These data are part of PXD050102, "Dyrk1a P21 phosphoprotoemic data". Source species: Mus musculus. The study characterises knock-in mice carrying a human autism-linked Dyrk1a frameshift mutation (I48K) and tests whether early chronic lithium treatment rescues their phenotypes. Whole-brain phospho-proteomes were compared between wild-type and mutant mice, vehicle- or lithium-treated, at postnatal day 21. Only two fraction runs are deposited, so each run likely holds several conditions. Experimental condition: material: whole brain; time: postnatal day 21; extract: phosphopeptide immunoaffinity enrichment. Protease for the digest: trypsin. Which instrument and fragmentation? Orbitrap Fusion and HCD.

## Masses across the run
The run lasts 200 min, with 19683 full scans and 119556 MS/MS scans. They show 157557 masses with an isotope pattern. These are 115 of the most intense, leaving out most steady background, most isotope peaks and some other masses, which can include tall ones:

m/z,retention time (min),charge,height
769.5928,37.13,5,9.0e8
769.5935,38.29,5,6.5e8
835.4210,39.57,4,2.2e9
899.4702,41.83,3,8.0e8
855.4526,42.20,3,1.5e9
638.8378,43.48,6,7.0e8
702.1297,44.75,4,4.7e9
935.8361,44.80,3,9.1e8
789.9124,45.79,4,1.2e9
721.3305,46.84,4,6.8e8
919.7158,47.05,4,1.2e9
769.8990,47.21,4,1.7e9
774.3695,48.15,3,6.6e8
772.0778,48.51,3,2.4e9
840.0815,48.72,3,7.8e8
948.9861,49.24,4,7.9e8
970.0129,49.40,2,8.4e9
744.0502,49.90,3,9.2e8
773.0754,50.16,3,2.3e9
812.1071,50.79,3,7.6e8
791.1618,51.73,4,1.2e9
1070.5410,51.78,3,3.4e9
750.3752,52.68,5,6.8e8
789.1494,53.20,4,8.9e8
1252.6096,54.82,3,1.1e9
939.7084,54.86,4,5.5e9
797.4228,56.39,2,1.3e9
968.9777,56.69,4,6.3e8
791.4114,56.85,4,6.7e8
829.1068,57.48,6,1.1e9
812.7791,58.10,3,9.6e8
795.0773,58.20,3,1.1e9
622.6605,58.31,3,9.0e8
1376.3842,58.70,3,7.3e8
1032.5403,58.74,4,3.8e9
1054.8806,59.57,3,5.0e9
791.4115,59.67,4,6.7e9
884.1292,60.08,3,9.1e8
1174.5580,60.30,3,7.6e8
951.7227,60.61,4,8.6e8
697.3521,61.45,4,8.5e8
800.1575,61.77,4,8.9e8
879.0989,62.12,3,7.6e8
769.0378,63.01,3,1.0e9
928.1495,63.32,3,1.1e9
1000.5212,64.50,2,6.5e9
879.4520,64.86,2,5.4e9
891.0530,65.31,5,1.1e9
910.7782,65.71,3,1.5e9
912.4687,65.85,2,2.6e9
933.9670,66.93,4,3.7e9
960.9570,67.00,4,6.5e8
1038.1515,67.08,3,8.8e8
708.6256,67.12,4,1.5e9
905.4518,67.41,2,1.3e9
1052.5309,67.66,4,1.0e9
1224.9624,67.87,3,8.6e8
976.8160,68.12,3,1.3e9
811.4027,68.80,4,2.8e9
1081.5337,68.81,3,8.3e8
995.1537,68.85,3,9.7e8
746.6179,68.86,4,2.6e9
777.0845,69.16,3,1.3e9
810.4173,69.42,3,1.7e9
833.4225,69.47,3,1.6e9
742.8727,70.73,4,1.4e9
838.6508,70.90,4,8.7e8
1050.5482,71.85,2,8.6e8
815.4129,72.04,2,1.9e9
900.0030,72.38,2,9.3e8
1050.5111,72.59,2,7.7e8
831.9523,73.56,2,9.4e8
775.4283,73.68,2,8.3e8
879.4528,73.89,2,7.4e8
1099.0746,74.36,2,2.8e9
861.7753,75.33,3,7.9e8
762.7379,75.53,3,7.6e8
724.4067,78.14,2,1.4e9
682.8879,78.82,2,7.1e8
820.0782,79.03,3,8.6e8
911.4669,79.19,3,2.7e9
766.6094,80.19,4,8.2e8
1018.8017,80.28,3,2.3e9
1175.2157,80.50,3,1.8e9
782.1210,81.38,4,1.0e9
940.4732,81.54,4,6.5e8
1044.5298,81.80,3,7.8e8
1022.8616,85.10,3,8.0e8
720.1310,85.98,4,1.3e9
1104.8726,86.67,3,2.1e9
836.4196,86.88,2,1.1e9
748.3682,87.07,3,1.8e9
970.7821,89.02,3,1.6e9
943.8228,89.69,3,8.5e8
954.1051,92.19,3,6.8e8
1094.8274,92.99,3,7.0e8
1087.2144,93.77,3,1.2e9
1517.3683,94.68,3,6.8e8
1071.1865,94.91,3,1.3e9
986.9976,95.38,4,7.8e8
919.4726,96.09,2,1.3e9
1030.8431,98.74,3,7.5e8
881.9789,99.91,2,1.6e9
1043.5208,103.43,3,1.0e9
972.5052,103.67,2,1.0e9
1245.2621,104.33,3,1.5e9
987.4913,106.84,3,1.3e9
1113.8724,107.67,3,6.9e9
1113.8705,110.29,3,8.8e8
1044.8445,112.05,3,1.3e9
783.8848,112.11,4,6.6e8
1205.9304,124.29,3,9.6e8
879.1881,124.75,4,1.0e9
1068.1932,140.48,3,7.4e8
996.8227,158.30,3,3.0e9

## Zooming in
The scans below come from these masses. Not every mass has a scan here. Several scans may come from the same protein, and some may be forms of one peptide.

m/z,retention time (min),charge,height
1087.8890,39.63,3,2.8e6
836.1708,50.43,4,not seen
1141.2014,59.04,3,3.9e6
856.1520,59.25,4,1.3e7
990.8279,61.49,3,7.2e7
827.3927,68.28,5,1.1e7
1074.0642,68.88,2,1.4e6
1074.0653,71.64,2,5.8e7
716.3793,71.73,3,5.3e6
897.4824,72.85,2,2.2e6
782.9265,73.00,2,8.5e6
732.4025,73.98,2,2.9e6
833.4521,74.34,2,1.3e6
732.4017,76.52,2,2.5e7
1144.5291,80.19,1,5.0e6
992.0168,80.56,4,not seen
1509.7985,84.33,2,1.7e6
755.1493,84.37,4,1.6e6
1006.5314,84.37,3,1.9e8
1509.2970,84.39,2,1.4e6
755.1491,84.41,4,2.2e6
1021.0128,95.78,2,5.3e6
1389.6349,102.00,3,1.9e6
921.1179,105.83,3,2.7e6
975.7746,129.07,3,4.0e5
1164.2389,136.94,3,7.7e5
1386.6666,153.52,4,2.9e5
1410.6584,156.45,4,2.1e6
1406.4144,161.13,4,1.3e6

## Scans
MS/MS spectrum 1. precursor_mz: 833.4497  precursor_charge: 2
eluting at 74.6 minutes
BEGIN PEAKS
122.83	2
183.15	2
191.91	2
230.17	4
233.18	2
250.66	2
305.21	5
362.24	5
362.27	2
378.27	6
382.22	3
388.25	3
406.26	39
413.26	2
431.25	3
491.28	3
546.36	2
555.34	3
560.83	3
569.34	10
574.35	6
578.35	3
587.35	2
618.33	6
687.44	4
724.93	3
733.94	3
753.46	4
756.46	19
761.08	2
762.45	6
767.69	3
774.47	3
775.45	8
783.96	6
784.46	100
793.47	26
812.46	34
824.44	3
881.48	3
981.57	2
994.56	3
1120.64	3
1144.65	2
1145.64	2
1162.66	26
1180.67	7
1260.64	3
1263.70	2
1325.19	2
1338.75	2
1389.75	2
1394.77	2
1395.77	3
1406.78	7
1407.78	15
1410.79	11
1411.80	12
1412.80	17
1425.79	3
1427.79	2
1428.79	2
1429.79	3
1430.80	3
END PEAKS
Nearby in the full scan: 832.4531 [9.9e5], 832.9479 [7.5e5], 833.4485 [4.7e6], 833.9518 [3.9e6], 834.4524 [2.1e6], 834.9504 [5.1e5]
Peak annotations: 431.25 -> y4, 587.35 -> y5, 812.46 -> y7, 1260.64 -> y11, 406.26 -> b1, 574.35 -> b3, 687.44 -> b4, 618.33 -> b8^2, 569.34 -> y5-H2O, 881.48 -> y8-H3PO4, 994.56 -> y9-H3PO4, 1162.66 -> y11-H3PO4, 756.46 -> b5-H3PO4, 981.57 -> b7-H3PO4, 724.93 -> b11-H3PO4^2, 378.27 -> a1, 546.36 -> a3, 784.46 -> p-H3PO4^2, 824.44 -> p-H2O^2, 382.22 -> internal-PQR, 305.21 -> cleaved tag
Candidate peptides:
#1 (tmtpro)-TPALS(ph)PQRPLTT (firm)

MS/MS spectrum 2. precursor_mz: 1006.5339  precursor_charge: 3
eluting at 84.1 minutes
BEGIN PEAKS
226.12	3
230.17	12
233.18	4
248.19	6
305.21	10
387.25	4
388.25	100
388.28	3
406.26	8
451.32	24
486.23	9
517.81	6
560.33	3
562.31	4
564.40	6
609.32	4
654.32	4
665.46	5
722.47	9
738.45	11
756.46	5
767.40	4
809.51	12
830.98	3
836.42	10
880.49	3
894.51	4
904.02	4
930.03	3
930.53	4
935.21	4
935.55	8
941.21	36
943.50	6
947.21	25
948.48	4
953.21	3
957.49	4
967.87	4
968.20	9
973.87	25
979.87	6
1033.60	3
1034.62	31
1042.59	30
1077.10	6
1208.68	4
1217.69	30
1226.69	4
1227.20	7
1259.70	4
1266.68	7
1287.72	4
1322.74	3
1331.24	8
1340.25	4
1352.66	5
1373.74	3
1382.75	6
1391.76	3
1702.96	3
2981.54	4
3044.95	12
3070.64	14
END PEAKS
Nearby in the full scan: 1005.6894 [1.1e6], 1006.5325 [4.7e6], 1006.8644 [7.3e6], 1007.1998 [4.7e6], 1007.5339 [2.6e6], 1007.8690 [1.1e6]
Peak annotations: 451.32 -> y1, 564.40 -> y2, 665.46 -> y3, 722.47 -> y4, 809.51 -> y5, 1034.62 -> y7, 517.81 -> y7^2, 1702.96 -> y13, 930.03 -> y14^2, 1042.59 -> y16^2, 1266.68 -> y20^2, 486.23 -> b1, 654.32 -> b3, 767.40 -> b4, 1077.10 -> y17-H3PO4^2, 1217.69 -> y20-H3PO4^2, 836.42 -> b5-H3PO4, 609.32 -> b8-H3PO4^2, 943.50 -> b14-H3PO4^2, 973.87 -> p-H3PO4^3, 305.21 -> cleaved tag, 930.53 -> y14^2 13C
Candidate peptides:
#1 (tmtpro)-T(ph)PALS(ph)PQRPLTTQQPQSGTLK(tmtpro) (firm)

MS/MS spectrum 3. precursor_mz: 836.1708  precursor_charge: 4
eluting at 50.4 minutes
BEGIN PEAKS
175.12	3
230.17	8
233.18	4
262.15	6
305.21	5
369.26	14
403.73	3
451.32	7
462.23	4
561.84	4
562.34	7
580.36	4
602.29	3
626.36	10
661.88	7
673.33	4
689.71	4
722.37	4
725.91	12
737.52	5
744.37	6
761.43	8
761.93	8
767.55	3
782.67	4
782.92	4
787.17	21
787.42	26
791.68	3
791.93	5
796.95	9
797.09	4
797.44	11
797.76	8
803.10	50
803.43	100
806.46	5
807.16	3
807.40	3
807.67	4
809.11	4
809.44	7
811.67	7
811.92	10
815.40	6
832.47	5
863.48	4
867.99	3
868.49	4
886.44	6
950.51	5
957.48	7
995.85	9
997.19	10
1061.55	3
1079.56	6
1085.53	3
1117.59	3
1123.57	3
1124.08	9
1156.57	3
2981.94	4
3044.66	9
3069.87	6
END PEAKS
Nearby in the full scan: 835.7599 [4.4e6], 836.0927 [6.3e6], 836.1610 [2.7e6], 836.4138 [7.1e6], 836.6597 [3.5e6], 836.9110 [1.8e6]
Peak annotations: 451.32 -> y1, 580.36 -> y2, 806.46 -> y4, 403.73 -> y4^2, 863.48 -> y5, 950.51 -> y6, 1079.56 -> y7, 737.52 -> b1, 369.26 -> b1^2, 562.34 -> b7^3, 1061.55 -> y7-H2O, 811.67 -> p-H3PO4^4, 305.21 -> cleaved tag, 811.92 -> p-H3PO4^4 13C
Candidate peptides:
#1 (tmtpro)-K(tmtpro)PESSK(tmtpro)DS(ph)S(ph)EDESGPEEK(tmtpro) (speculative)
#2 (tmtpro)-K(tmtpro)PES(ph)SK(tmtpro)DS(ph)SEDESGPEEK(tmtpro) (speculative)
#3 (tmtpro)-K(tmtpro)PESS(ph)K(tmtpro)DS(ph)SEDESGPEEK(tmtpro) (speculative)
#4 (tmtpro)-K(tmtpro)PES(ph)S(ph)K(tmtpro)DSSEDESGPEEK(tmtpro) (speculative)
These differ only in where the modification sits.

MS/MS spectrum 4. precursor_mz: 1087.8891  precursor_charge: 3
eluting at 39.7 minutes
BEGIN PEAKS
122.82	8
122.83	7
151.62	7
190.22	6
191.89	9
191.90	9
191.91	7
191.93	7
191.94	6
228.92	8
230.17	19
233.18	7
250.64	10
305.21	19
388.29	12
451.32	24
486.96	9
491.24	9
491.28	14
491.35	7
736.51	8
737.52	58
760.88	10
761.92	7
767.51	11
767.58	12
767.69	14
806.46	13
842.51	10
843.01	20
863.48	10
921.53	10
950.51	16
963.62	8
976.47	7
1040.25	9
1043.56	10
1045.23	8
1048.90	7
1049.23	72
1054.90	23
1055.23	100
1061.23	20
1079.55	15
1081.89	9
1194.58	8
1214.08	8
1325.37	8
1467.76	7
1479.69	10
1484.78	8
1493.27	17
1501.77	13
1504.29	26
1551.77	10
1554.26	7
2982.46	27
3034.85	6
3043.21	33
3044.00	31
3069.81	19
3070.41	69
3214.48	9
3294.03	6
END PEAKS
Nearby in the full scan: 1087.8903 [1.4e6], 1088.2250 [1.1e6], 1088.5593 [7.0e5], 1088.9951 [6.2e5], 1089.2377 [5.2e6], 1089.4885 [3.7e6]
Peak annotations: 451.32 -> y1, 806.46 -> y4, 863.48 -> y5, 950.51 -> y6, 1079.55 -> y7, 1194.58 -> y8, 737.52 -> b1, 963.62 -> b3, 843.01 -> b7^2, 1214.08 -> y17-H3PO4^2, 1055.23 -> p-H3PO4^3, 1081.89 -> p-H2O^3, 305.21 -> cleaved tag
Candidate peptides:
#1 (tmtpro)-K(tmtpro)PESSK(tmtpro)DSS(ph)EDESGPEEK(tmtpro) (tentative)
#2 (tmtpro)-K(tmtpro)PESSK(tmtpro)DS(ph)SEDESGPEEK(tmtpro) (tentative)
These differ only in where the modification sits.

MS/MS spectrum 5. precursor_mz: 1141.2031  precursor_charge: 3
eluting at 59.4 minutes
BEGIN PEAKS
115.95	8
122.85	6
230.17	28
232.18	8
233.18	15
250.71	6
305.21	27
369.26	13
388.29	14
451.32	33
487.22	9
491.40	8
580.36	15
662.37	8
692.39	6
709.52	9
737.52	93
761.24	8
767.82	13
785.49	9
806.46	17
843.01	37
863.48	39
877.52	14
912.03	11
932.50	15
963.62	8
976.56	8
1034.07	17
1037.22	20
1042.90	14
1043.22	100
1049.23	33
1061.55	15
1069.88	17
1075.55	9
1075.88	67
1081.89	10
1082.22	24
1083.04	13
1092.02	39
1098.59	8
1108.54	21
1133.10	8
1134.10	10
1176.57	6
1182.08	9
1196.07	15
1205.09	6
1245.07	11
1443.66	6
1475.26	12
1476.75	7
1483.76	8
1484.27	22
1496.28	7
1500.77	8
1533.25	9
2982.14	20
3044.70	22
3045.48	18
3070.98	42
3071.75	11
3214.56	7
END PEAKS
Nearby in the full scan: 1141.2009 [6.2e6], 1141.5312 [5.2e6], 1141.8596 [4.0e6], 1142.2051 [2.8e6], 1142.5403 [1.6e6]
Peak annotations: 451.32 -> y1, 580.36 -> y2, 806.46 -> y4, 863.48 -> y5, 737.52 -> b1, 369.26 -> b1^2, 963.62 -> b3, 785.49 -> b6^2, 843.01 -> b7^2, 932.50 -> y6-H3PO4, 1061.55 -> y7-H3PO4, 1176.57 -> y8-H3PO4, 877.52 -> b8-H3PO4^2, 709.52 -> a1, 1108.54 -> p-H3PO4^3, 305.21 -> cleaved tag
Candidate peptides:
#1 (tmtpro)-K(tmtpro)PESSK(tmtpro)DS(ph)S(ph)EDES(ph)GPEEK(tmtpro) (firm)

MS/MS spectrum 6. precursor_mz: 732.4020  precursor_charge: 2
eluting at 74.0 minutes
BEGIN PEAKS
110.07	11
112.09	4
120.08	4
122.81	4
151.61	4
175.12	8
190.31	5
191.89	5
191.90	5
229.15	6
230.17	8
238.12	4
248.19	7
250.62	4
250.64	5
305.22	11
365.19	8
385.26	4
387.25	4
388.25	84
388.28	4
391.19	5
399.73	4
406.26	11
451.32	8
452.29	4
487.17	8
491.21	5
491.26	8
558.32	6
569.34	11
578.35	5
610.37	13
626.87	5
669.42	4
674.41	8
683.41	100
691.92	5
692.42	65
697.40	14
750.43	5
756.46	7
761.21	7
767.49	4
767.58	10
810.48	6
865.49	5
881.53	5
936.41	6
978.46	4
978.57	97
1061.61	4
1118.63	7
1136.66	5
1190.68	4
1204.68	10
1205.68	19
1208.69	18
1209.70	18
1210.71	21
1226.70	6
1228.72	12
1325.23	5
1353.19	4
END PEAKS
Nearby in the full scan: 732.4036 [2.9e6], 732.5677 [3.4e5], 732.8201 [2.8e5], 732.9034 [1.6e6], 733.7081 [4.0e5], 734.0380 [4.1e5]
Compared with scan 1, the neutral mass is about 202.10 Da lighter. Moved by the same mass: scan 1's y4 to 229.15 (y2 here), y5 to 385.26 (y3 here), y7 to 610.37 (y5 here).
Peak annotations: 229.15 -> y2, 385.26 -> y3, 610.37 -> y5, 697.40 -> y6, 810.48 -> y7, 881.53 -> y8, 978.57 -> y9, 669.42 -> b4-H3PO4, 756.46 -> b5-H3PO4, 569.34 -> b8-H3PO4^2, 683.41 -> p-H3PO4^2, 112.09 -> imm R-NH3, 305.22 -> cleaved tag
Candidate peptides:
#1 (tmtpro)-T(ph)PALSPQRPL (firm)

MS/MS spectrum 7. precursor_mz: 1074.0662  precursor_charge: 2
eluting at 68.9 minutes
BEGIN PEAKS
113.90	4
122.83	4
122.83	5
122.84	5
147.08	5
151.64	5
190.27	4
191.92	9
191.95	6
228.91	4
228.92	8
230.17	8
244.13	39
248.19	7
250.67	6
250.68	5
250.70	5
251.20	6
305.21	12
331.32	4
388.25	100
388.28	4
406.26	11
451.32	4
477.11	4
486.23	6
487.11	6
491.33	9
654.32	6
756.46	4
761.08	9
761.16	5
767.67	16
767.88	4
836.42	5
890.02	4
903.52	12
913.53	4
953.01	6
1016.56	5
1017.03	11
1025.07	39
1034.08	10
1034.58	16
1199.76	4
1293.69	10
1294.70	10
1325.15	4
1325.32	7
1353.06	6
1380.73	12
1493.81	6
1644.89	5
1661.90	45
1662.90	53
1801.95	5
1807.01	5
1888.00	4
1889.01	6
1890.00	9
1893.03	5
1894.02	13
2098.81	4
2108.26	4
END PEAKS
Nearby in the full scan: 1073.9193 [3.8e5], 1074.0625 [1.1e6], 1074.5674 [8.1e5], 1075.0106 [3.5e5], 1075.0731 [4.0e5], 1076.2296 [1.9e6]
Against scan 6, the neutral mass is about 683.33 Da heavier. Moved by the same mass: that scan's y5 to 1293.69 (y11 here), y6 to 1380.73 (y12 here), y7 to 1493.81 (y13 here), y9 to 1661.90 (y15 here).
Peak annotations: 147.08 -> y1, 244.13 -> y2, 1293.69 -> y11, 1380.73 -> y12, 1493.81 -> y13, 1661.90 -> y15, 486.23 -> b1, 654.32 -> b3, 756.46 -> b5-H3PO4, 836.42 -> b5-H2O, 903.52 -> b14-H3PO4^2, 1025.07 -> p-H3PO4^2, 305.21 -> cleaved tag, 1294.70 -> y11 13C, 1662.90 -> y15 13C
Candidate peptides:
#1 (tmtpro)-T(ph)PALSPQRPLTTQQPQ (fair)

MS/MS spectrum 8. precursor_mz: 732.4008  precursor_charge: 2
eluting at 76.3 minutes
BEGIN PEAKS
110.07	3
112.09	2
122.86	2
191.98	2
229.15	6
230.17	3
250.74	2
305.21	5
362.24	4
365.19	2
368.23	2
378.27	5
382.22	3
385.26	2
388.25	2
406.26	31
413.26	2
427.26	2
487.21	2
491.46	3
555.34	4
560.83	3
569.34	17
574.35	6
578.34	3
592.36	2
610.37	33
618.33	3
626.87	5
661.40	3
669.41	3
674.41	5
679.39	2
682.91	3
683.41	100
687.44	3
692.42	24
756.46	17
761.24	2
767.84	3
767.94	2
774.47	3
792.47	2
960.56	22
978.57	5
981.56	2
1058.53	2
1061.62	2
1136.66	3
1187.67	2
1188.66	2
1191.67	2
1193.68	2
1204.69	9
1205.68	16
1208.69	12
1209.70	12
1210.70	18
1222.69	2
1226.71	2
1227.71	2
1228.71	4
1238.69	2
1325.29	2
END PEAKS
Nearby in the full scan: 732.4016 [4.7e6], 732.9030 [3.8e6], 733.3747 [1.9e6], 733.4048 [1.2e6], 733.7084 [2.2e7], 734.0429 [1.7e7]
Same precursor as scan 6, but 2 min later. A modification may sit on another residue here, which would move the fragments between the two sites. The peaks in common include that scan's y2, y3 and y5.
Peak annotations: 229.15 -> y2, 385.26 -> y3, 610.37 -> y5, 1058.53 -> y9, 406.26 -> b1, 574.35 -> b3, 687.44 -> b4, 618.33 -> b8^2, 368.23 -> y3-NH3, 679.39 -> y6-H3PO4, 792.47 -> y7-H3PO4, 960.56 -> y9-H3PO4, 756.46 -> b5-H3PO4, 981.56 -> b7-H3PO4, 569.34 -> b8-H3PO4^2, 378.27 -> a1, 683.41 -> p-H3PO4^2, 382.22 -> internal-PQR, 112.09 -> imm R-NH3, 305.21 -> cleaved tag
Candidate peptides:
#1 (tmtpro)-TPALS(ph)PQRPL (firm)

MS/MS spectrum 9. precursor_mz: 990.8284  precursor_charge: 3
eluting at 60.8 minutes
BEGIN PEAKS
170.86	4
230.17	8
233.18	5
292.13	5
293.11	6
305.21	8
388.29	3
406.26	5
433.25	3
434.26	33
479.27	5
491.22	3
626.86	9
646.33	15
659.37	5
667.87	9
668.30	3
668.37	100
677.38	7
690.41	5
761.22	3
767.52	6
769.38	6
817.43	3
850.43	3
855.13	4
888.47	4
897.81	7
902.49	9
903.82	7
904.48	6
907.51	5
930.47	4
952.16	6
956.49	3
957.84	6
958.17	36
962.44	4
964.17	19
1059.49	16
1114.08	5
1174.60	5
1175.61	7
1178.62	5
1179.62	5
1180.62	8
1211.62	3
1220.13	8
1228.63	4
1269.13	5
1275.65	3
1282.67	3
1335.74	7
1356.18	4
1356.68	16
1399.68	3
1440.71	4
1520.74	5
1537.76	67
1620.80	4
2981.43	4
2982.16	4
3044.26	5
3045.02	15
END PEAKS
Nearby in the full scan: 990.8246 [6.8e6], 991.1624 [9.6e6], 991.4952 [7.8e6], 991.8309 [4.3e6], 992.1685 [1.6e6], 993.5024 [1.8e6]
Peak annotations: 1440.71 -> y14, 1537.76 -> y15, 769.38 -> y15^2, 1269.13 -> y21^2, 434.26 -> b1, 646.33 -> b3, 626.86 -> b6^2, 956.49 -> b11^2, 1520.74 -> y15-NH3, 1620.80 -> y16-H3PO4, 1114.08 -> y19-H3PO4^2, 1211.62 -> y20-H2O^2, 1220.13 -> y21-H3PO4^2, 1335.74 -> b7-H3PO4, 668.37 -> b7-H3PO4^2, 907.51 -> b11-H3PO4^2, 406.26 -> a1, 958.17 -> p-H3PO4^3, 479.27 -> internal-PPQR, 305.21 -> cleaved tag
Candidate peptides:
#1 (tmtpro)-EPDSSK(tmtpro)T(ph)PPQRPPPQGGPGQPQ (fair)

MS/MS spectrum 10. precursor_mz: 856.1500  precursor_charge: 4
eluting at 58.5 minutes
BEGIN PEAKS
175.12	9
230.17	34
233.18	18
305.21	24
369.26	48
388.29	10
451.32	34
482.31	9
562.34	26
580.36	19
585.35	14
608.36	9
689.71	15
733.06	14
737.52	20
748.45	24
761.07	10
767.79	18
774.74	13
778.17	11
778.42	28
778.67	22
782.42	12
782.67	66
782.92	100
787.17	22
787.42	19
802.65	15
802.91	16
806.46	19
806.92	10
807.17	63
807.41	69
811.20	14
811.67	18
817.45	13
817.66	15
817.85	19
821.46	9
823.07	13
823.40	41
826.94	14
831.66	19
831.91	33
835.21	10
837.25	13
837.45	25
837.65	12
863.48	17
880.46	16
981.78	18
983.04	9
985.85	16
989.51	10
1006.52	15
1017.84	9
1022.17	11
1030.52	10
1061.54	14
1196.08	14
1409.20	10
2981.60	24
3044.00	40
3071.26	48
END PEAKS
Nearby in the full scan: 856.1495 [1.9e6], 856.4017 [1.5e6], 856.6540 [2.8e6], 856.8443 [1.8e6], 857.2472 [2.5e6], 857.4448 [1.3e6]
Peak annotations: 451.32 -> y1, 580.36 -> y2, 806.46 -> y4, 863.48 -> y5, 737.52 -> b1, 369.26 -> b1^2, 482.31 -> b3^2, 562.34 -> b7^3, 1061.54 -> y7-H3PO4, 831.66 -> p-H3PO4^4, 305.21 -> cleaved tag, 831.91 -> p-H3PO4^4 13C
Candidate peptides:
#1 (tmtpro)-K(tmtpro)PESSK(tmtpro)DS(ph)S(ph)EDES(ph)GPEEK(tmtpro) (speculative)
#2 (tmtpro)-K(tmtpro)PESS(ph)K(tmtpro)DS(ph)SEDES(ph)GPEEK(tmtpro) (speculative)
#3 (tmtpro)-K(tmtpro)PES(ph)SK(tmtpro)DS(ph)SEDES(ph)GPEEK(tmtpro) (speculative)
#4 (tmtpro)-K(tmtpro)PES(ph)SK(tmtpro)DSS(ph)EDES(ph)GPEEK(tmtpro) (speculative)
These differ only in where the modification sits.

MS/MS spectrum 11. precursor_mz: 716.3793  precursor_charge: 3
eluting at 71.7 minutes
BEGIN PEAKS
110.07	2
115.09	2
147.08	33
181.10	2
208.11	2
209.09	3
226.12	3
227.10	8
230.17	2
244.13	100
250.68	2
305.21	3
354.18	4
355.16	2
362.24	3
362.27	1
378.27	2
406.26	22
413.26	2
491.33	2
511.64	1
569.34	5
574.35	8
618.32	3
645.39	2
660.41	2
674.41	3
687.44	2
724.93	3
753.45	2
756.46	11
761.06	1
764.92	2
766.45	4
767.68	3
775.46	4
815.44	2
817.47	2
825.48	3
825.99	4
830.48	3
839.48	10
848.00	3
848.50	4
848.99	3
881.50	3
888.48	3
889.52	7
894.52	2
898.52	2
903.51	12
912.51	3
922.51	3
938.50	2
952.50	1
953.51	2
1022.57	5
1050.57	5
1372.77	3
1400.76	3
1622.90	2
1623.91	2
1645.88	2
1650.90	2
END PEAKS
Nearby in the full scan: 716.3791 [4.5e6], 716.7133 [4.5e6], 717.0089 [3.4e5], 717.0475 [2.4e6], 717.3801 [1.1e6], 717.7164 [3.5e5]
Against scan 1, the neutral mass is about 481.23 Da heavier. Recurring here: scan 1's b1, b3, b4 and b8^2.
Peak annotations: 147.08 -> y1, 244.13 -> y2, 406.26 -> b1, 574.35 -> b3, 687.44 -> b4, 618.32 -> b8^2, 888.48 -> b13^2, 952.50 -> b14^2, 226.12 -> y2-H2O, 227.10 -> y2-NH3, 354.18 -> y3-H2O, 355.16 -> y3-NH3, 1050.57 -> y9-H2O, 756.46 -> b5-H3PO4, 569.34 -> b8-H3PO4^2, 674.41 -> b10-H3PO4^2, 724.93 -> b11-H3PO4^2, 764.92 -> b11-H2O^2, 775.46 -> b12-H3PO4^2, 839.48 -> b13-H3PO4^2, 903.51 -> b14-H3PO4^2, 378.27 -> a1, 305.21 -> cleaved tag
Candidate peptides:
#1 (tmtpro)-TPALS(ph)PQRPLTTQQPQ (firm)

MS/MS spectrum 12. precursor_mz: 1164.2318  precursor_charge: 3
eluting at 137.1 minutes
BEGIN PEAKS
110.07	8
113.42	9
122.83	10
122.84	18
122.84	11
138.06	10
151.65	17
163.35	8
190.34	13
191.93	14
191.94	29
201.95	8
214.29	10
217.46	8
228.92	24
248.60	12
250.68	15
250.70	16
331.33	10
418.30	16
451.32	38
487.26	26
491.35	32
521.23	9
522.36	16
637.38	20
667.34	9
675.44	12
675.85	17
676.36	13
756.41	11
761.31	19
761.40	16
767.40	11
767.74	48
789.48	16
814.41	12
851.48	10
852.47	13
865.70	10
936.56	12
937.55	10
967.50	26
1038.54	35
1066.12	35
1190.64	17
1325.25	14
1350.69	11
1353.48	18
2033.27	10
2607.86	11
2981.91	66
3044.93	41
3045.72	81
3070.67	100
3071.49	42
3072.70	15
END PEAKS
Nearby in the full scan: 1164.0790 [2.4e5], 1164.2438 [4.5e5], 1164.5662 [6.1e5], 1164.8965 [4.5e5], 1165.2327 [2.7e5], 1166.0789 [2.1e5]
Peak annotations: 451.32 -> y1, 522.36 -> y2, 637.38 -> y3, 852.47 -> y5, 967.50 -> y6, 1038.54 -> y7, 418.30 -> b1, 675.44 -> b4, 789.48 -> b5, 936.56 -> b6, 1350.69 -> b10-H3PO4
Candidate peptides:
#1 (tmtpro)-LGSLNFS(ph)TEDLSSEADTSTIADSQDAK(tmtpro) (fair)
#2 (tmtpro)-LGSLNFST(ph)EDLSSEADTSTIADSQDAK(tmtpro) (speculative)
These differ only in where the modification sits.

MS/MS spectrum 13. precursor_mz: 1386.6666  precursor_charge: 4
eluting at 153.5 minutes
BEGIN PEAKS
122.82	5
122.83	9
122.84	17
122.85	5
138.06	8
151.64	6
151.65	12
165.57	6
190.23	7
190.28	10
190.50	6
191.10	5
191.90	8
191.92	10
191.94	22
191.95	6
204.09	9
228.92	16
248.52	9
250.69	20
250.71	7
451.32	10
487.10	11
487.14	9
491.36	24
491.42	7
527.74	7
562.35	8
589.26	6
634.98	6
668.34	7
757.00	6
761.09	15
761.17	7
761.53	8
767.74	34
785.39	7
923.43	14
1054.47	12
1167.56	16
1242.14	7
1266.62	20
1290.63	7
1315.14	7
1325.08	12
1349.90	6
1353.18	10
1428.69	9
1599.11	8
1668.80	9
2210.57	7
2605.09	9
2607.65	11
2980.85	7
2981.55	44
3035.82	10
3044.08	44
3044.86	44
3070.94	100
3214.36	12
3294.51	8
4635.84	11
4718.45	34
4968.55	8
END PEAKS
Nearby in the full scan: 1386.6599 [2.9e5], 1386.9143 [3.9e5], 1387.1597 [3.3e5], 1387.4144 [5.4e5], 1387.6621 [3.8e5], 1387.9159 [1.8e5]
Peak annotations: 451.32 -> y1, 923.43 -> b6, 1054.47 -> b7, 1167.56 -> b8, 1266.62 -> b9
Candidate peptides:
#1 (tmtpro)-SESGEEMLVPFQDAPVEVEENTELPDYLPEDES(ph)PTK(tmtpro)EQDK(tmtpro) at M+1 (speculative)
#2 (tmtpro)-SESGEEMLVPFQDAPVEVEENTELPDY(ph)LPEDESPTK(tmtpro)EQDK(tmtpro) at M+1 (speculative)
#3 (tmtpro)-SESGEEMLVPFQDAPVEVEENT(ph)ELPDYLPEDESPTK(tmtpro)EQDK(tmtpro) at M+1 (speculative)
These differ only in where the modification sits.

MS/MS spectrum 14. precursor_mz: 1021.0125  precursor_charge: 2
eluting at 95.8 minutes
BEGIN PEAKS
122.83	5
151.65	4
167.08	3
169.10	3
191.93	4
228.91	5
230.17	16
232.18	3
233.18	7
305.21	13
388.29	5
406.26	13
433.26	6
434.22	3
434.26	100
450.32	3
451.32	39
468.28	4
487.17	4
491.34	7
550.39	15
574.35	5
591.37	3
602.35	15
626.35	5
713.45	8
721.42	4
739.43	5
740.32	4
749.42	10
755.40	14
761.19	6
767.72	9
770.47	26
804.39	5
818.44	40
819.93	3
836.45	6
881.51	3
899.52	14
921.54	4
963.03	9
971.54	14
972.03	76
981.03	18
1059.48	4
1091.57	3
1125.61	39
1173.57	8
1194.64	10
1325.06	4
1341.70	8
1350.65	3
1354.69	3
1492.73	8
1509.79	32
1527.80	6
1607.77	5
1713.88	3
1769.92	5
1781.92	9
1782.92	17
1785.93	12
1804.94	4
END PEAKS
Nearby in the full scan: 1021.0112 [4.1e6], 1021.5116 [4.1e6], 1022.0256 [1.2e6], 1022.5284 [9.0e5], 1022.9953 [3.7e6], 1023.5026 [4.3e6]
Peak annotations: 451.32 -> y1, 550.39 -> y2, 713.45 -> y3, 770.47 -> y4, 899.52 -> y5, 1125.61 -> y7, 1607.77 -> y11, 804.39 -> y11^2, 434.26 -> b1, 602.35 -> b3, 749.42 -> b4, 881.51 -> y5-H2O, 1194.64 -> y8-H3PO4, 1341.70 -> y9-H3PO4, 1509.79 -> y11-H3PO4, 755.40 -> y11-H3PO4^2, 818.44 -> b5-H3PO4, 1173.57 -> b8-H3PO4, 1492.73 -> b11-H3PO4, 406.26 -> a1, 574.35 -> a3, 721.42 -> a4, 972.03 -> p-H3PO4^2, 169.10 -> internal-PA, 305.21 -> cleaved tag
Candidate peptides:
#1 (tmtpro)-EPAFS(ph)PEEGYVK(tmtpro) (firm)

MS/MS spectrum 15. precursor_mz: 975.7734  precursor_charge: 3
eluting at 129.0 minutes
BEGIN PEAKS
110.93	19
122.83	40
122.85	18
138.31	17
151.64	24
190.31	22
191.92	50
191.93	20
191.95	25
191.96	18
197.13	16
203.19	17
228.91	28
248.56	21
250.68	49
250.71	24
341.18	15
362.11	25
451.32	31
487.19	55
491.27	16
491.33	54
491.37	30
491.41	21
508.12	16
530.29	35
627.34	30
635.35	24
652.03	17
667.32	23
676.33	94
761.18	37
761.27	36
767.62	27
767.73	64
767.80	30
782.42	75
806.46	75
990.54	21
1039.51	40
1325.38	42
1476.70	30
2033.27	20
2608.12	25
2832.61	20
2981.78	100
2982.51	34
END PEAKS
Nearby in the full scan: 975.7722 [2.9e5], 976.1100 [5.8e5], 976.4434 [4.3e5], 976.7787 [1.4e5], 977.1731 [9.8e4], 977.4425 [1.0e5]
Peak annotations: 451.32 -> y1, 806.46 -> y4, 990.54 -> y6, 676.33 -> y9^2, 635.35 -> b3, 782.42 -> b4, 1039.51 -> b6, 530.29 -> y7-H3PO4^2, 627.34 -> y9-H3PO4^2, 667.32 -> y9-H2O^2, 1476.70 -> b11-H3PO4, 362.11 -> internal-PPS(ph)
Candidate peptides:
#1 (tmtpro)-GLC(cam)FPC(cam)PAES(ph)APPS(ph)PSPEEK(tmtpro) (good)

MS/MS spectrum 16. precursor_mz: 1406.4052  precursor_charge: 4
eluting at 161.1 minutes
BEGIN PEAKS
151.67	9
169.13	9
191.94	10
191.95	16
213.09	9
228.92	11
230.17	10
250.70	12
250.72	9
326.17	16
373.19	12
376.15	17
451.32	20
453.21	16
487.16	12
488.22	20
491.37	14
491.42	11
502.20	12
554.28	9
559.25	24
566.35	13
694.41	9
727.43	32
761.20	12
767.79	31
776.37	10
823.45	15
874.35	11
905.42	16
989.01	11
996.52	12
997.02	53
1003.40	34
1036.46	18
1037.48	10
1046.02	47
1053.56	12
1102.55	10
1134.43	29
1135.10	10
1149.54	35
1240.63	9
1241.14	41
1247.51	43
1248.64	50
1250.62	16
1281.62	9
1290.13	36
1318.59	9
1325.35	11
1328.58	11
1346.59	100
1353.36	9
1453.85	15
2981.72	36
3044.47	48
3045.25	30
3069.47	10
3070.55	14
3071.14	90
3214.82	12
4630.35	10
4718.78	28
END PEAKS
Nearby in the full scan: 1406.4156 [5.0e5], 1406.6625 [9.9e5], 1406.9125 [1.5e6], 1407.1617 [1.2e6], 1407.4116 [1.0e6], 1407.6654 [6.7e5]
Peak annotations: 451.32 -> y1, 566.35 -> y2, 694.41 -> y3, 823.45 -> y4, 1453.85 -> y7, 727.43 -> y7^2, 1046.02 -> y12^2, 1102.55 -> y13^2, 1290.13 -> y16^2, 874.35 -> b5, 1003.40 -> b6, 1134.43 -> b7, 1247.51 -> b8, 1346.59 -> b9, 997.02 -> y12-H3PO4^2, 1053.56 -> y13-H3PO4^2, 1135.10 -> y14-H3PO4^2, 1241.14 -> y16-H3PO4^2, 1281.62 -> y16-NH3^2, 776.37 -> b5-H3PO4, 905.42 -> b6-H3PO4, 1036.46 -> b7-H3PO4, 1149.54 -> b8-H3PO4, 1328.58 -> b9-H2O, 1318.59 -> a9, 213.09 -> internal-PD, 326.17 -> internal-PVE, 373.19 -> internal-PFQ, 376.15 -> internal-PDY, 488.22 -> internal-PFQD, 554.28 -> internal-PVEVE, 559.25 -> internal-PFQDA
Candidate peptides:
#1 (tmtpro)-SES(ph)GEEMLVPFQDAPVEVEENTELPDYLPEDES(ph)PTK(tmtpro)EQDK(tmtpro) (tentative)
#2 (tmtpro)-S(ph)ESGEEMLVPFQDAPVEVEENTELPDYLPEDES(ph)PTK(tmtpro)EQDK(tmtpro) (tentative)
These differ only in where the modification sits.

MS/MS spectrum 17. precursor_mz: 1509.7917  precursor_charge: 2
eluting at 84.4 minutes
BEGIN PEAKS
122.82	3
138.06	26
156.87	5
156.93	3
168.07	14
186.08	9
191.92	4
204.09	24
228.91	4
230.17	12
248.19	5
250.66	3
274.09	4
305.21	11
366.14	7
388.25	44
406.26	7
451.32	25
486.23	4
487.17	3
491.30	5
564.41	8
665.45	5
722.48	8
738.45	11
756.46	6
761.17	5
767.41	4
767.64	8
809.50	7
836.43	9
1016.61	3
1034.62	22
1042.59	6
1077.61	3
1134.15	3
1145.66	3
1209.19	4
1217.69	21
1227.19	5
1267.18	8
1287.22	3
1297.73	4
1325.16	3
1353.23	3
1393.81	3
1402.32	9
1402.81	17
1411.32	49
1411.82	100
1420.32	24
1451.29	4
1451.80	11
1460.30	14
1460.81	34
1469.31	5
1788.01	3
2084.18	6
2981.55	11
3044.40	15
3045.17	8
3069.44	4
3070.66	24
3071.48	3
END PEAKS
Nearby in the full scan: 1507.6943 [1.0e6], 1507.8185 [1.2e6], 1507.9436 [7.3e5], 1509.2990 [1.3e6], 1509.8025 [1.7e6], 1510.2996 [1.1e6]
Peak annotations: 451.32 -> y1, 564.41 -> y2, 665.45 -> y3, 722.48 -> y4, 809.50 -> y5, 1034.62 -> y7, 2084.18 -> y16, 1042.59 -> y16^2, 486.23 -> b1, 767.41 -> b4, 1016.61 -> y7-H2O, 1145.66 -> y8-NH3, 1217.69 -> y20-H3PO4^2, 836.43 -> b5-H3PO4, 1460.30 -> p-H3PO4^2, 305.21 -> cleaved tag, 1460.81 -> p-H3PO4^2 13C
Candidate peptides:
#1 (tmtpro)-T(ph)PALS(ph)PQRPLTTQQPQSGTLK(tmtpro) at M+1 (good)

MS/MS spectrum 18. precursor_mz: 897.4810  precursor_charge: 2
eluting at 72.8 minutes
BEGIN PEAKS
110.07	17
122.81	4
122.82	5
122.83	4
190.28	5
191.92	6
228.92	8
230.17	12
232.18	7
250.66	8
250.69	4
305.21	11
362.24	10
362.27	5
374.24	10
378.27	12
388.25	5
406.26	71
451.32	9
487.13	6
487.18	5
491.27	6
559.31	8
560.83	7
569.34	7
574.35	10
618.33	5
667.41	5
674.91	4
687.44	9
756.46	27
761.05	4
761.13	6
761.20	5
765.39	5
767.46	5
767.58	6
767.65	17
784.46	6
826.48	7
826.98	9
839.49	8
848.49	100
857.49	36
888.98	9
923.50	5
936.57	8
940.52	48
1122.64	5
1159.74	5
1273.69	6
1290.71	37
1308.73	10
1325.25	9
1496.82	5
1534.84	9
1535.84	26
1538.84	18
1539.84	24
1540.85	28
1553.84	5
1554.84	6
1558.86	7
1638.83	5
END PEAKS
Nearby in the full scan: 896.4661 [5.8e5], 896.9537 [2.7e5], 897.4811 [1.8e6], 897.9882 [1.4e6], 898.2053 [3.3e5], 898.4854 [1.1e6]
Relative to scan 1, the neutral mass is about 128.06 Da heavier. Shared peaks include that scan's b1, b3, b4 and b8^2. Shifted by that mass: that scan's y4 to 559.31 (y5 here), y7 to 940.52 (y8 here).
Peak annotations: 559.31 -> y5, 940.52 -> y8, 406.26 -> b1, 574.35 -> b3, 687.44 -> b4, 618.33 -> b8^2, 923.50 -> y8-NH3, 1122.64 -> y10-H3PO4, 1290.71 -> y12-H3PO4, 756.46 -> b5-H3PO4, 569.34 -> b8-H3PO4^2, 378.27 -> a1, 848.49 -> p-H3PO4^2, 305.21 -> cleaved tag
Candidate peptides:
#1 (tmtpro)-TPALS(ph)PQRPLTTQ (fair)

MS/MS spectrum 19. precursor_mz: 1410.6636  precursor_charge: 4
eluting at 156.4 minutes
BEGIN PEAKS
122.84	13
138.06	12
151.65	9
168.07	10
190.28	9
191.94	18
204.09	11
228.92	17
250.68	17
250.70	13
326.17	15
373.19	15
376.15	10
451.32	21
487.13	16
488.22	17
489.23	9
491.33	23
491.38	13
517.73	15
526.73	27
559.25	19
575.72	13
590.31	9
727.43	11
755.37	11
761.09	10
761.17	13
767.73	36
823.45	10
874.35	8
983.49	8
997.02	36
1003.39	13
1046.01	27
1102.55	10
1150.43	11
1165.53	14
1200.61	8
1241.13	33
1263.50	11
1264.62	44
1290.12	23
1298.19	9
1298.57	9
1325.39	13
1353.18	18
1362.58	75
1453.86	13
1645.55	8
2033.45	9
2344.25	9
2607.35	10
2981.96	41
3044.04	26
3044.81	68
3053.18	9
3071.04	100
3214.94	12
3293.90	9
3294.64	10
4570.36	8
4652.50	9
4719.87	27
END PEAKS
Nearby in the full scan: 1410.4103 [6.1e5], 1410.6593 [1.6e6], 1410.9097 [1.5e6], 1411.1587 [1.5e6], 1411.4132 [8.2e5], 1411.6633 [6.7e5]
Peak annotations: 451.32 -> y1, 823.45 -> y4, 1453.86 -> y7, 727.43 -> y7^2, 1046.01 -> y12^2, 1102.55 -> y13^2, 1290.12 -> y16^2, 874.35 -> b5, 1003.39 -> b6, 1150.43 -> b7, 1263.50 -> b8, 1362.58 -> b9, 997.02 -> y12-H3PO4^2, 1241.13 -> y16-H3PO4^2, 590.31 -> b3-H3PO4, 1165.53 -> b8-H3PO4, 1264.62 -> b9-H3PO4, 326.17 -> internal-PVE, 373.19 -> internal-PFQ, 376.15 -> internal-PDY, 488.22 -> internal-PFQD, 489.23 -> internal-LPDY, 559.25 -> internal-PFQDA
Candidate peptides:
#1 (tmtpro)-SES(ph)GEEM(ox)LVPFQDAPVEVEENTELPDYLPEDES(ph)PTK(tmtpro)EQDK(tmtpro) at M+1 (tentative)
#2 (tmtpro)-S(ph)ESGEEM(ox)LVPFQDAPVEVEENTELPDYLPEDES(ph)PTK(tmtpro)EQDK(tmtpro) at M+1 (speculative)
#3 (tmtpro)-S(ph)ESGEEM(ox)LVPFQDAPVEVEEN(deam)TELPDYLPEDES(ph)PTK(tmtpro)EQDK(tmtpro) (speculative)

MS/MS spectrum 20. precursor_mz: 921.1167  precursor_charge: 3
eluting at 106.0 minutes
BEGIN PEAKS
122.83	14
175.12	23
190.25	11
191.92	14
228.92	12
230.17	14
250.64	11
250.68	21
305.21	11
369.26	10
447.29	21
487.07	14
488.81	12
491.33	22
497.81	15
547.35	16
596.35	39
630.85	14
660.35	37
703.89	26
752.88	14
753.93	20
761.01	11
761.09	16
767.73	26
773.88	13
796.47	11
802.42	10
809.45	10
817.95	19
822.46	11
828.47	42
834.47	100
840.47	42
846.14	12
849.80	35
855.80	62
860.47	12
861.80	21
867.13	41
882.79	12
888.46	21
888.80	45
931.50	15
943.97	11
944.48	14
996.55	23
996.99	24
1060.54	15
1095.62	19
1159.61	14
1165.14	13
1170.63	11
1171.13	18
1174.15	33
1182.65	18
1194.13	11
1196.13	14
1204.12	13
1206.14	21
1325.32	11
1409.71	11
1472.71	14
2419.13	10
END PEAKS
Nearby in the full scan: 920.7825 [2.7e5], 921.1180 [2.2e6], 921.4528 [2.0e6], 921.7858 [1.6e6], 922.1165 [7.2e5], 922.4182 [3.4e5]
Peak annotations: 175.12 -> y1, 660.35 -> y5, 860.47 -> y7, 931.50 -> y8, 1060.54 -> y9, 1159.61 -> y10, 369.26 -> b1^2, 596.35 -> y5-CH4SO, 796.47 -> y7-CH4SO, 996.55 -> y9-CH4SO, 1095.62 -> y10-CH4SO, 1472.71 -> y13-H3PO4, 447.29 -> b3-H3PO4^2, 497.81 -> b4-H3PO4^2, 547.35 -> b5-H3PO4^2, 630.85 -> b6-H3PO4^2, 752.88 -> b8-H3PO4^2, 802.42 -> b9-H3PO4^2, 888.46 -> p-H3PO4^3, 305.21 -> cleaved tag, 888.80 -> p-H3PO4^3 13C
Candidate peptides:
#1 (tmtpro)-K(tmtpro)SS(ph)TVS(ph)EDVEATVPM(ox)LQR (fair)
#2 (tmtpro)-K(tmtpro)S(ph)STVS(ph)EDVEATVPM(ox)LQR (speculative)
These differ only in where the modification sits.

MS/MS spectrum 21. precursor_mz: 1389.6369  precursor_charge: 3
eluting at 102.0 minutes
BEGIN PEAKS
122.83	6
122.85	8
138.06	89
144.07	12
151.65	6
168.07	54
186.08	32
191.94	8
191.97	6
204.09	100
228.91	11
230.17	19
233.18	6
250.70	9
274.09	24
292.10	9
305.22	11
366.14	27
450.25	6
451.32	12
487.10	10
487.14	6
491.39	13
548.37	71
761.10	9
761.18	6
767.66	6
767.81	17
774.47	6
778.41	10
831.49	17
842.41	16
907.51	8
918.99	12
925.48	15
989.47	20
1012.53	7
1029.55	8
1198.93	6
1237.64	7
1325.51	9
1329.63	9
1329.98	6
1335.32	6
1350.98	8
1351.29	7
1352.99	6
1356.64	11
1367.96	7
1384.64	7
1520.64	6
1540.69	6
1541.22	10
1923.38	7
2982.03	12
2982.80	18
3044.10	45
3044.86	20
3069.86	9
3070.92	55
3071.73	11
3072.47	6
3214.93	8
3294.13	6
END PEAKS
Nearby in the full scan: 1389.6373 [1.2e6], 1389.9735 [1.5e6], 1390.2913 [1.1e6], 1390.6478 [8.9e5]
Peak annotations: 451.32 -> y1, 548.37 -> y2, 774.47 -> y4, 831.49 -> y5, 1540.69 -> y22^2, 842.41 -> b4, 989.47 -> b5, 1029.55 -> y7-H3PO4, 918.99 -> y11-H3PO4^2, 1384.64 -> y20-H3PO4^2, 778.41 -> b4-CH4SO, 925.48 -> b5-CH4SO, 1356.64 -> p-H3PO4^3, 305.22 -> cleaved tag
Candidate peptides:
#1 (tmtpro)-M(ox)NEFFPVDDNNEGTDADMK(tmtpro)EDS(ph)EGPEPK(tmtpro) at M+1 (good)

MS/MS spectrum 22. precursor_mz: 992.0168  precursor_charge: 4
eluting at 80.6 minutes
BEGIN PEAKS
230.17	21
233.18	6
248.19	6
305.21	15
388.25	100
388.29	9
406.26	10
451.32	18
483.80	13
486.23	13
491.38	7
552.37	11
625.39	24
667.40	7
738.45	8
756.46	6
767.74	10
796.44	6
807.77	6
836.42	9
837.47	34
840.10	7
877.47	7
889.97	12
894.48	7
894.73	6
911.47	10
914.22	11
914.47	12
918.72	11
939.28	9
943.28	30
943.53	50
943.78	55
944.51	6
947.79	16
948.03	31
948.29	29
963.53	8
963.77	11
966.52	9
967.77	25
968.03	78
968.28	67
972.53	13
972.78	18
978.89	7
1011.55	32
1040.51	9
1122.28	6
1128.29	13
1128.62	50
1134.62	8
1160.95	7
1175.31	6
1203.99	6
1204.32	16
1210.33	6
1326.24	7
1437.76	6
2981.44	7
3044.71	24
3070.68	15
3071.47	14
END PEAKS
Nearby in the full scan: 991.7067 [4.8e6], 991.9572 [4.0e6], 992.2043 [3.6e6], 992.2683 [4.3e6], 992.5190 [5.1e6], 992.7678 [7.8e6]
Peak annotations: 451.32 -> y1, 625.39 -> y3, 837.47 -> y5, 966.52 -> y6, 756.46 -> y8^2, 978.89 -> y21^3, 1128.29 -> y25^3, 486.23 -> b1, 836.42 -> b5-H3PO4, 305.21 -> cleaved tag, 1128.62 -> y25^3 13C
Candidate peptides:
#1 (tmtpro)-T(ph)PALS(ph)PQRPLTTQQPQSGTLK(tmtpro)EPDSSK(tmtpro) (good)

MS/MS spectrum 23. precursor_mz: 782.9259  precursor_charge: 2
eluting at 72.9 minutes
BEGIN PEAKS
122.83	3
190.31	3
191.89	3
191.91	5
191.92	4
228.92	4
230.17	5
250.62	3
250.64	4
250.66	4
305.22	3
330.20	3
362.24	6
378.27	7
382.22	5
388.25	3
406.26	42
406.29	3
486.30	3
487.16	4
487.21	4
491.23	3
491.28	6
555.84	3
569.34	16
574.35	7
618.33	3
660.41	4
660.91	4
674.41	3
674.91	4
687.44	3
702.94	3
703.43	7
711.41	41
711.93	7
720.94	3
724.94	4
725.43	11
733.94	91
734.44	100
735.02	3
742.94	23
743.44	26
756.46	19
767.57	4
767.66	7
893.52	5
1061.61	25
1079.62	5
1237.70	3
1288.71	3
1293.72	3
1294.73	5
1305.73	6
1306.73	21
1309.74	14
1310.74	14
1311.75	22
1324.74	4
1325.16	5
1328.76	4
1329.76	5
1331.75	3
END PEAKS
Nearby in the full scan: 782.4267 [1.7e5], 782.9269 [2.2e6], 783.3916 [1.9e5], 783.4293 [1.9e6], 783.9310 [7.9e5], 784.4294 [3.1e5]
Against scan 1, the neutral mass is about 101.05 Da lighter. Recurring here: scan 1's b1, b3, b4 and b8^2. Shifted by that mass: scan 1's y4 to 330.20 (y3 here), y5 to 486.30 (y4 here), y7 to 711.41 (y6 here).
Peak annotations: 330.20 -> y3, 486.30 -> y4, 711.41 -> y6, 406.26 -> b1, 574.35 -> b3, 687.44 -> b4, 618.33 -> b8^2, 893.52 -> y8-H3PO4, 1061.61 -> y10-H3PO4, 756.46 -> b5-H3PO4, 569.34 -> b8-H3PO4^2, 674.41 -> b10-H3PO4^2, 378.27 -> a1, 733.94 -> p-H3PO4^2, 382.22 -> internal-PQR, 305.22 -> cleaved tag, 674.91 -> b10-H3PO4^2 13C, 734.44 -> p-H3PO4^2 13C
Candidate peptides:
#1 (tmtpro)-TPALS(ph)PQRPLT (firm)

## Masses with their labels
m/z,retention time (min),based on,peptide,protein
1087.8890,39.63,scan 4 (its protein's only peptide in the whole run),(tmtpro)-K(tmtpro)PESSK(tmtpro)DSS(ph)EDESGPEEK(tmtpro) (site uncertain),Macrod2 (rests on one peptide)
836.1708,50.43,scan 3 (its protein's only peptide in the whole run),(tmtpro)-K(tmtpro)PESSK(tmtpro)DS(ph)S(ph)EDESGPEEK(tmtpro) (only a guess),"Macrod2, if the peptide is right (rests on one peptide)"
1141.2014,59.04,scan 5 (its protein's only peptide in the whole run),(tmtpro)-K(tmtpro)PESSK(tmtpro)DS(ph)S(ph)EDES(ph)GPEEK(tmtpro),Macrod2 (rests on one peptide)
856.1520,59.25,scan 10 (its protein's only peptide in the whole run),(tmtpro)-K(tmtpro)PESSK(tmtpro)DS(ph)S(ph)EDES(ph)GPEEK(tmtpro) (only a guess),"Macrod2, if the peptide is right (rests on one peptide)"
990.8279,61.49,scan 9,(tmtpro)-EPDSSK(tmtpro)T(ph)PPQRPPPQGGPGQPQ (uncertain),"Syn2, if the peptide is right"
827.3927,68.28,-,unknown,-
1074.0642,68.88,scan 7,(tmtpro)-T(ph)PALSPQRPLTTQQPQ (uncertain),"Syn2, if the peptide is right"
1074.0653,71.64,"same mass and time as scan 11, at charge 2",(tmtpro)-TPALS(ph)PQRPLTTQQPQ,Syn2
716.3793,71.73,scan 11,(tmtpro)-TPALS(ph)PQRPLTTQQPQ,Syn2
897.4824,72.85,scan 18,(tmtpro)-TPALS(ph)PQRPLTTQ (uncertain),"Syn2, if the peptide is right"
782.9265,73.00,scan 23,(tmtpro)-TPALS(ph)PQRPLT,Syn2
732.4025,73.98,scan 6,(tmtpro)-T(ph)PALSPQRPL,Syn2
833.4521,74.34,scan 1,(tmtpro)-TPALS(ph)PQRPLTT,Syn2
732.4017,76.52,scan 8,(tmtpro)-TPALS(ph)PQRPL,Syn2
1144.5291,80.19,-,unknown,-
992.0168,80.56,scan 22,(tmtpro)-T(ph)PALS(ph)PQRPLTTQQPQSGTLK(tmtpro)EPDSSK(tmtpro),Syn2
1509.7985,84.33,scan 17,(tmtpro)-T(ph)PALS(ph)PQRPLTTQQPQSGTLK(tmtpro) at M+1,Syn2
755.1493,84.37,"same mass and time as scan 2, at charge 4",(tmtpro)-T(ph)PALS(ph)PQRPLTTQQPQSGTLK(tmtpro),Syn2
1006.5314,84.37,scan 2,(tmtpro)-T(ph)PALS(ph)PQRPLTTQQPQSGTLK(tmtpro),Syn2
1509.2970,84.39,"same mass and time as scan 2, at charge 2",(tmtpro)-T(ph)PALS(ph)PQRPLTTQQPQSGTLK(tmtpro),Syn2
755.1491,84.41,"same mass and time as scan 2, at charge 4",(tmtpro)-T(ph)PALS(ph)PQRPLTTQQPQSGTLK(tmtpro),Syn2
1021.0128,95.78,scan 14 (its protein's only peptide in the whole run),(tmtpro)-EPAFS(ph)PEEGYVK(tmtpro),Eml1 (rests on one peptide)
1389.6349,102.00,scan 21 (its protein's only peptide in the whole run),(tmtpro)-M(ox)NEFFPVDDNNEGTDADMK(tmtpro)EDS(ph)EGPEPK(tmtpro) at M+1,Macrod2 (rests on one peptide)
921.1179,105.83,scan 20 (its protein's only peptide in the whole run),(tmtpro)-K(tmtpro)SS(ph)TVS(ph)EDVEATVPM(ox)LQR (site uncertain),Lrrc8a (rests on one peptide)
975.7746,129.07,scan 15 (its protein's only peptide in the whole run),(tmtpro)-GLC(cam)FPC(cam)PAES(ph)APPS(ph)PSPEEK(tmtpro),Svip (rests on one peptide)
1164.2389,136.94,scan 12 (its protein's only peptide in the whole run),(tmtpro)-LGSLNFS(ph)TEDLSSEADTSTIADSQDAK(tmtpro) (site uncertain),Ssh1 (rests on one peptide)
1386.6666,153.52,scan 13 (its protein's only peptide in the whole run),(tmtpro)-SESGEEMLVPFQDAPVEVEENTELPDYLPEDES(ph)PTK(tmtpro)EQDK(tmtpro) at M+1 (only a guess),"Armc1, if the peptide is right (rests on one peptide)"
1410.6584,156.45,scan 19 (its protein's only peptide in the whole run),(tmtpro)-SES(ph)GEEM(ox)LVPFQDAPVEVEENTELPDYLPEDES(ph)PTK(tmtpro)EQDK(tmtpro) at M+1 (modification uncertain),Armc1 (rests on one peptide)
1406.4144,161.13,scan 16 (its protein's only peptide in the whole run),(tmtpro)-SES(ph)GEEMLVPFQDAPVEVEENTELPDYLPEDES(ph)PTK(tmtpro)EQDK(tmtpro) (site uncertain),Armc1 (rests on one peptide)

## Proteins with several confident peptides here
- Scans 1, 2, 6, 8, 11, 17, 22 and 23: 6 peptides of Synapsin-2 (Syn2, Q64332). These scans cover residues 422-448 of its 586 residues. Scans 7, 9 and 18 may belong here too.
- Scans 4, 5 and 21: 2 peptides of ADP-ribose glycohydrolase MACROD2 (Macrod2, Q3UYG8). These scans cover residues 236-263 and 276-293 of its 475 residues. Scans 3 and 10 may belong here too.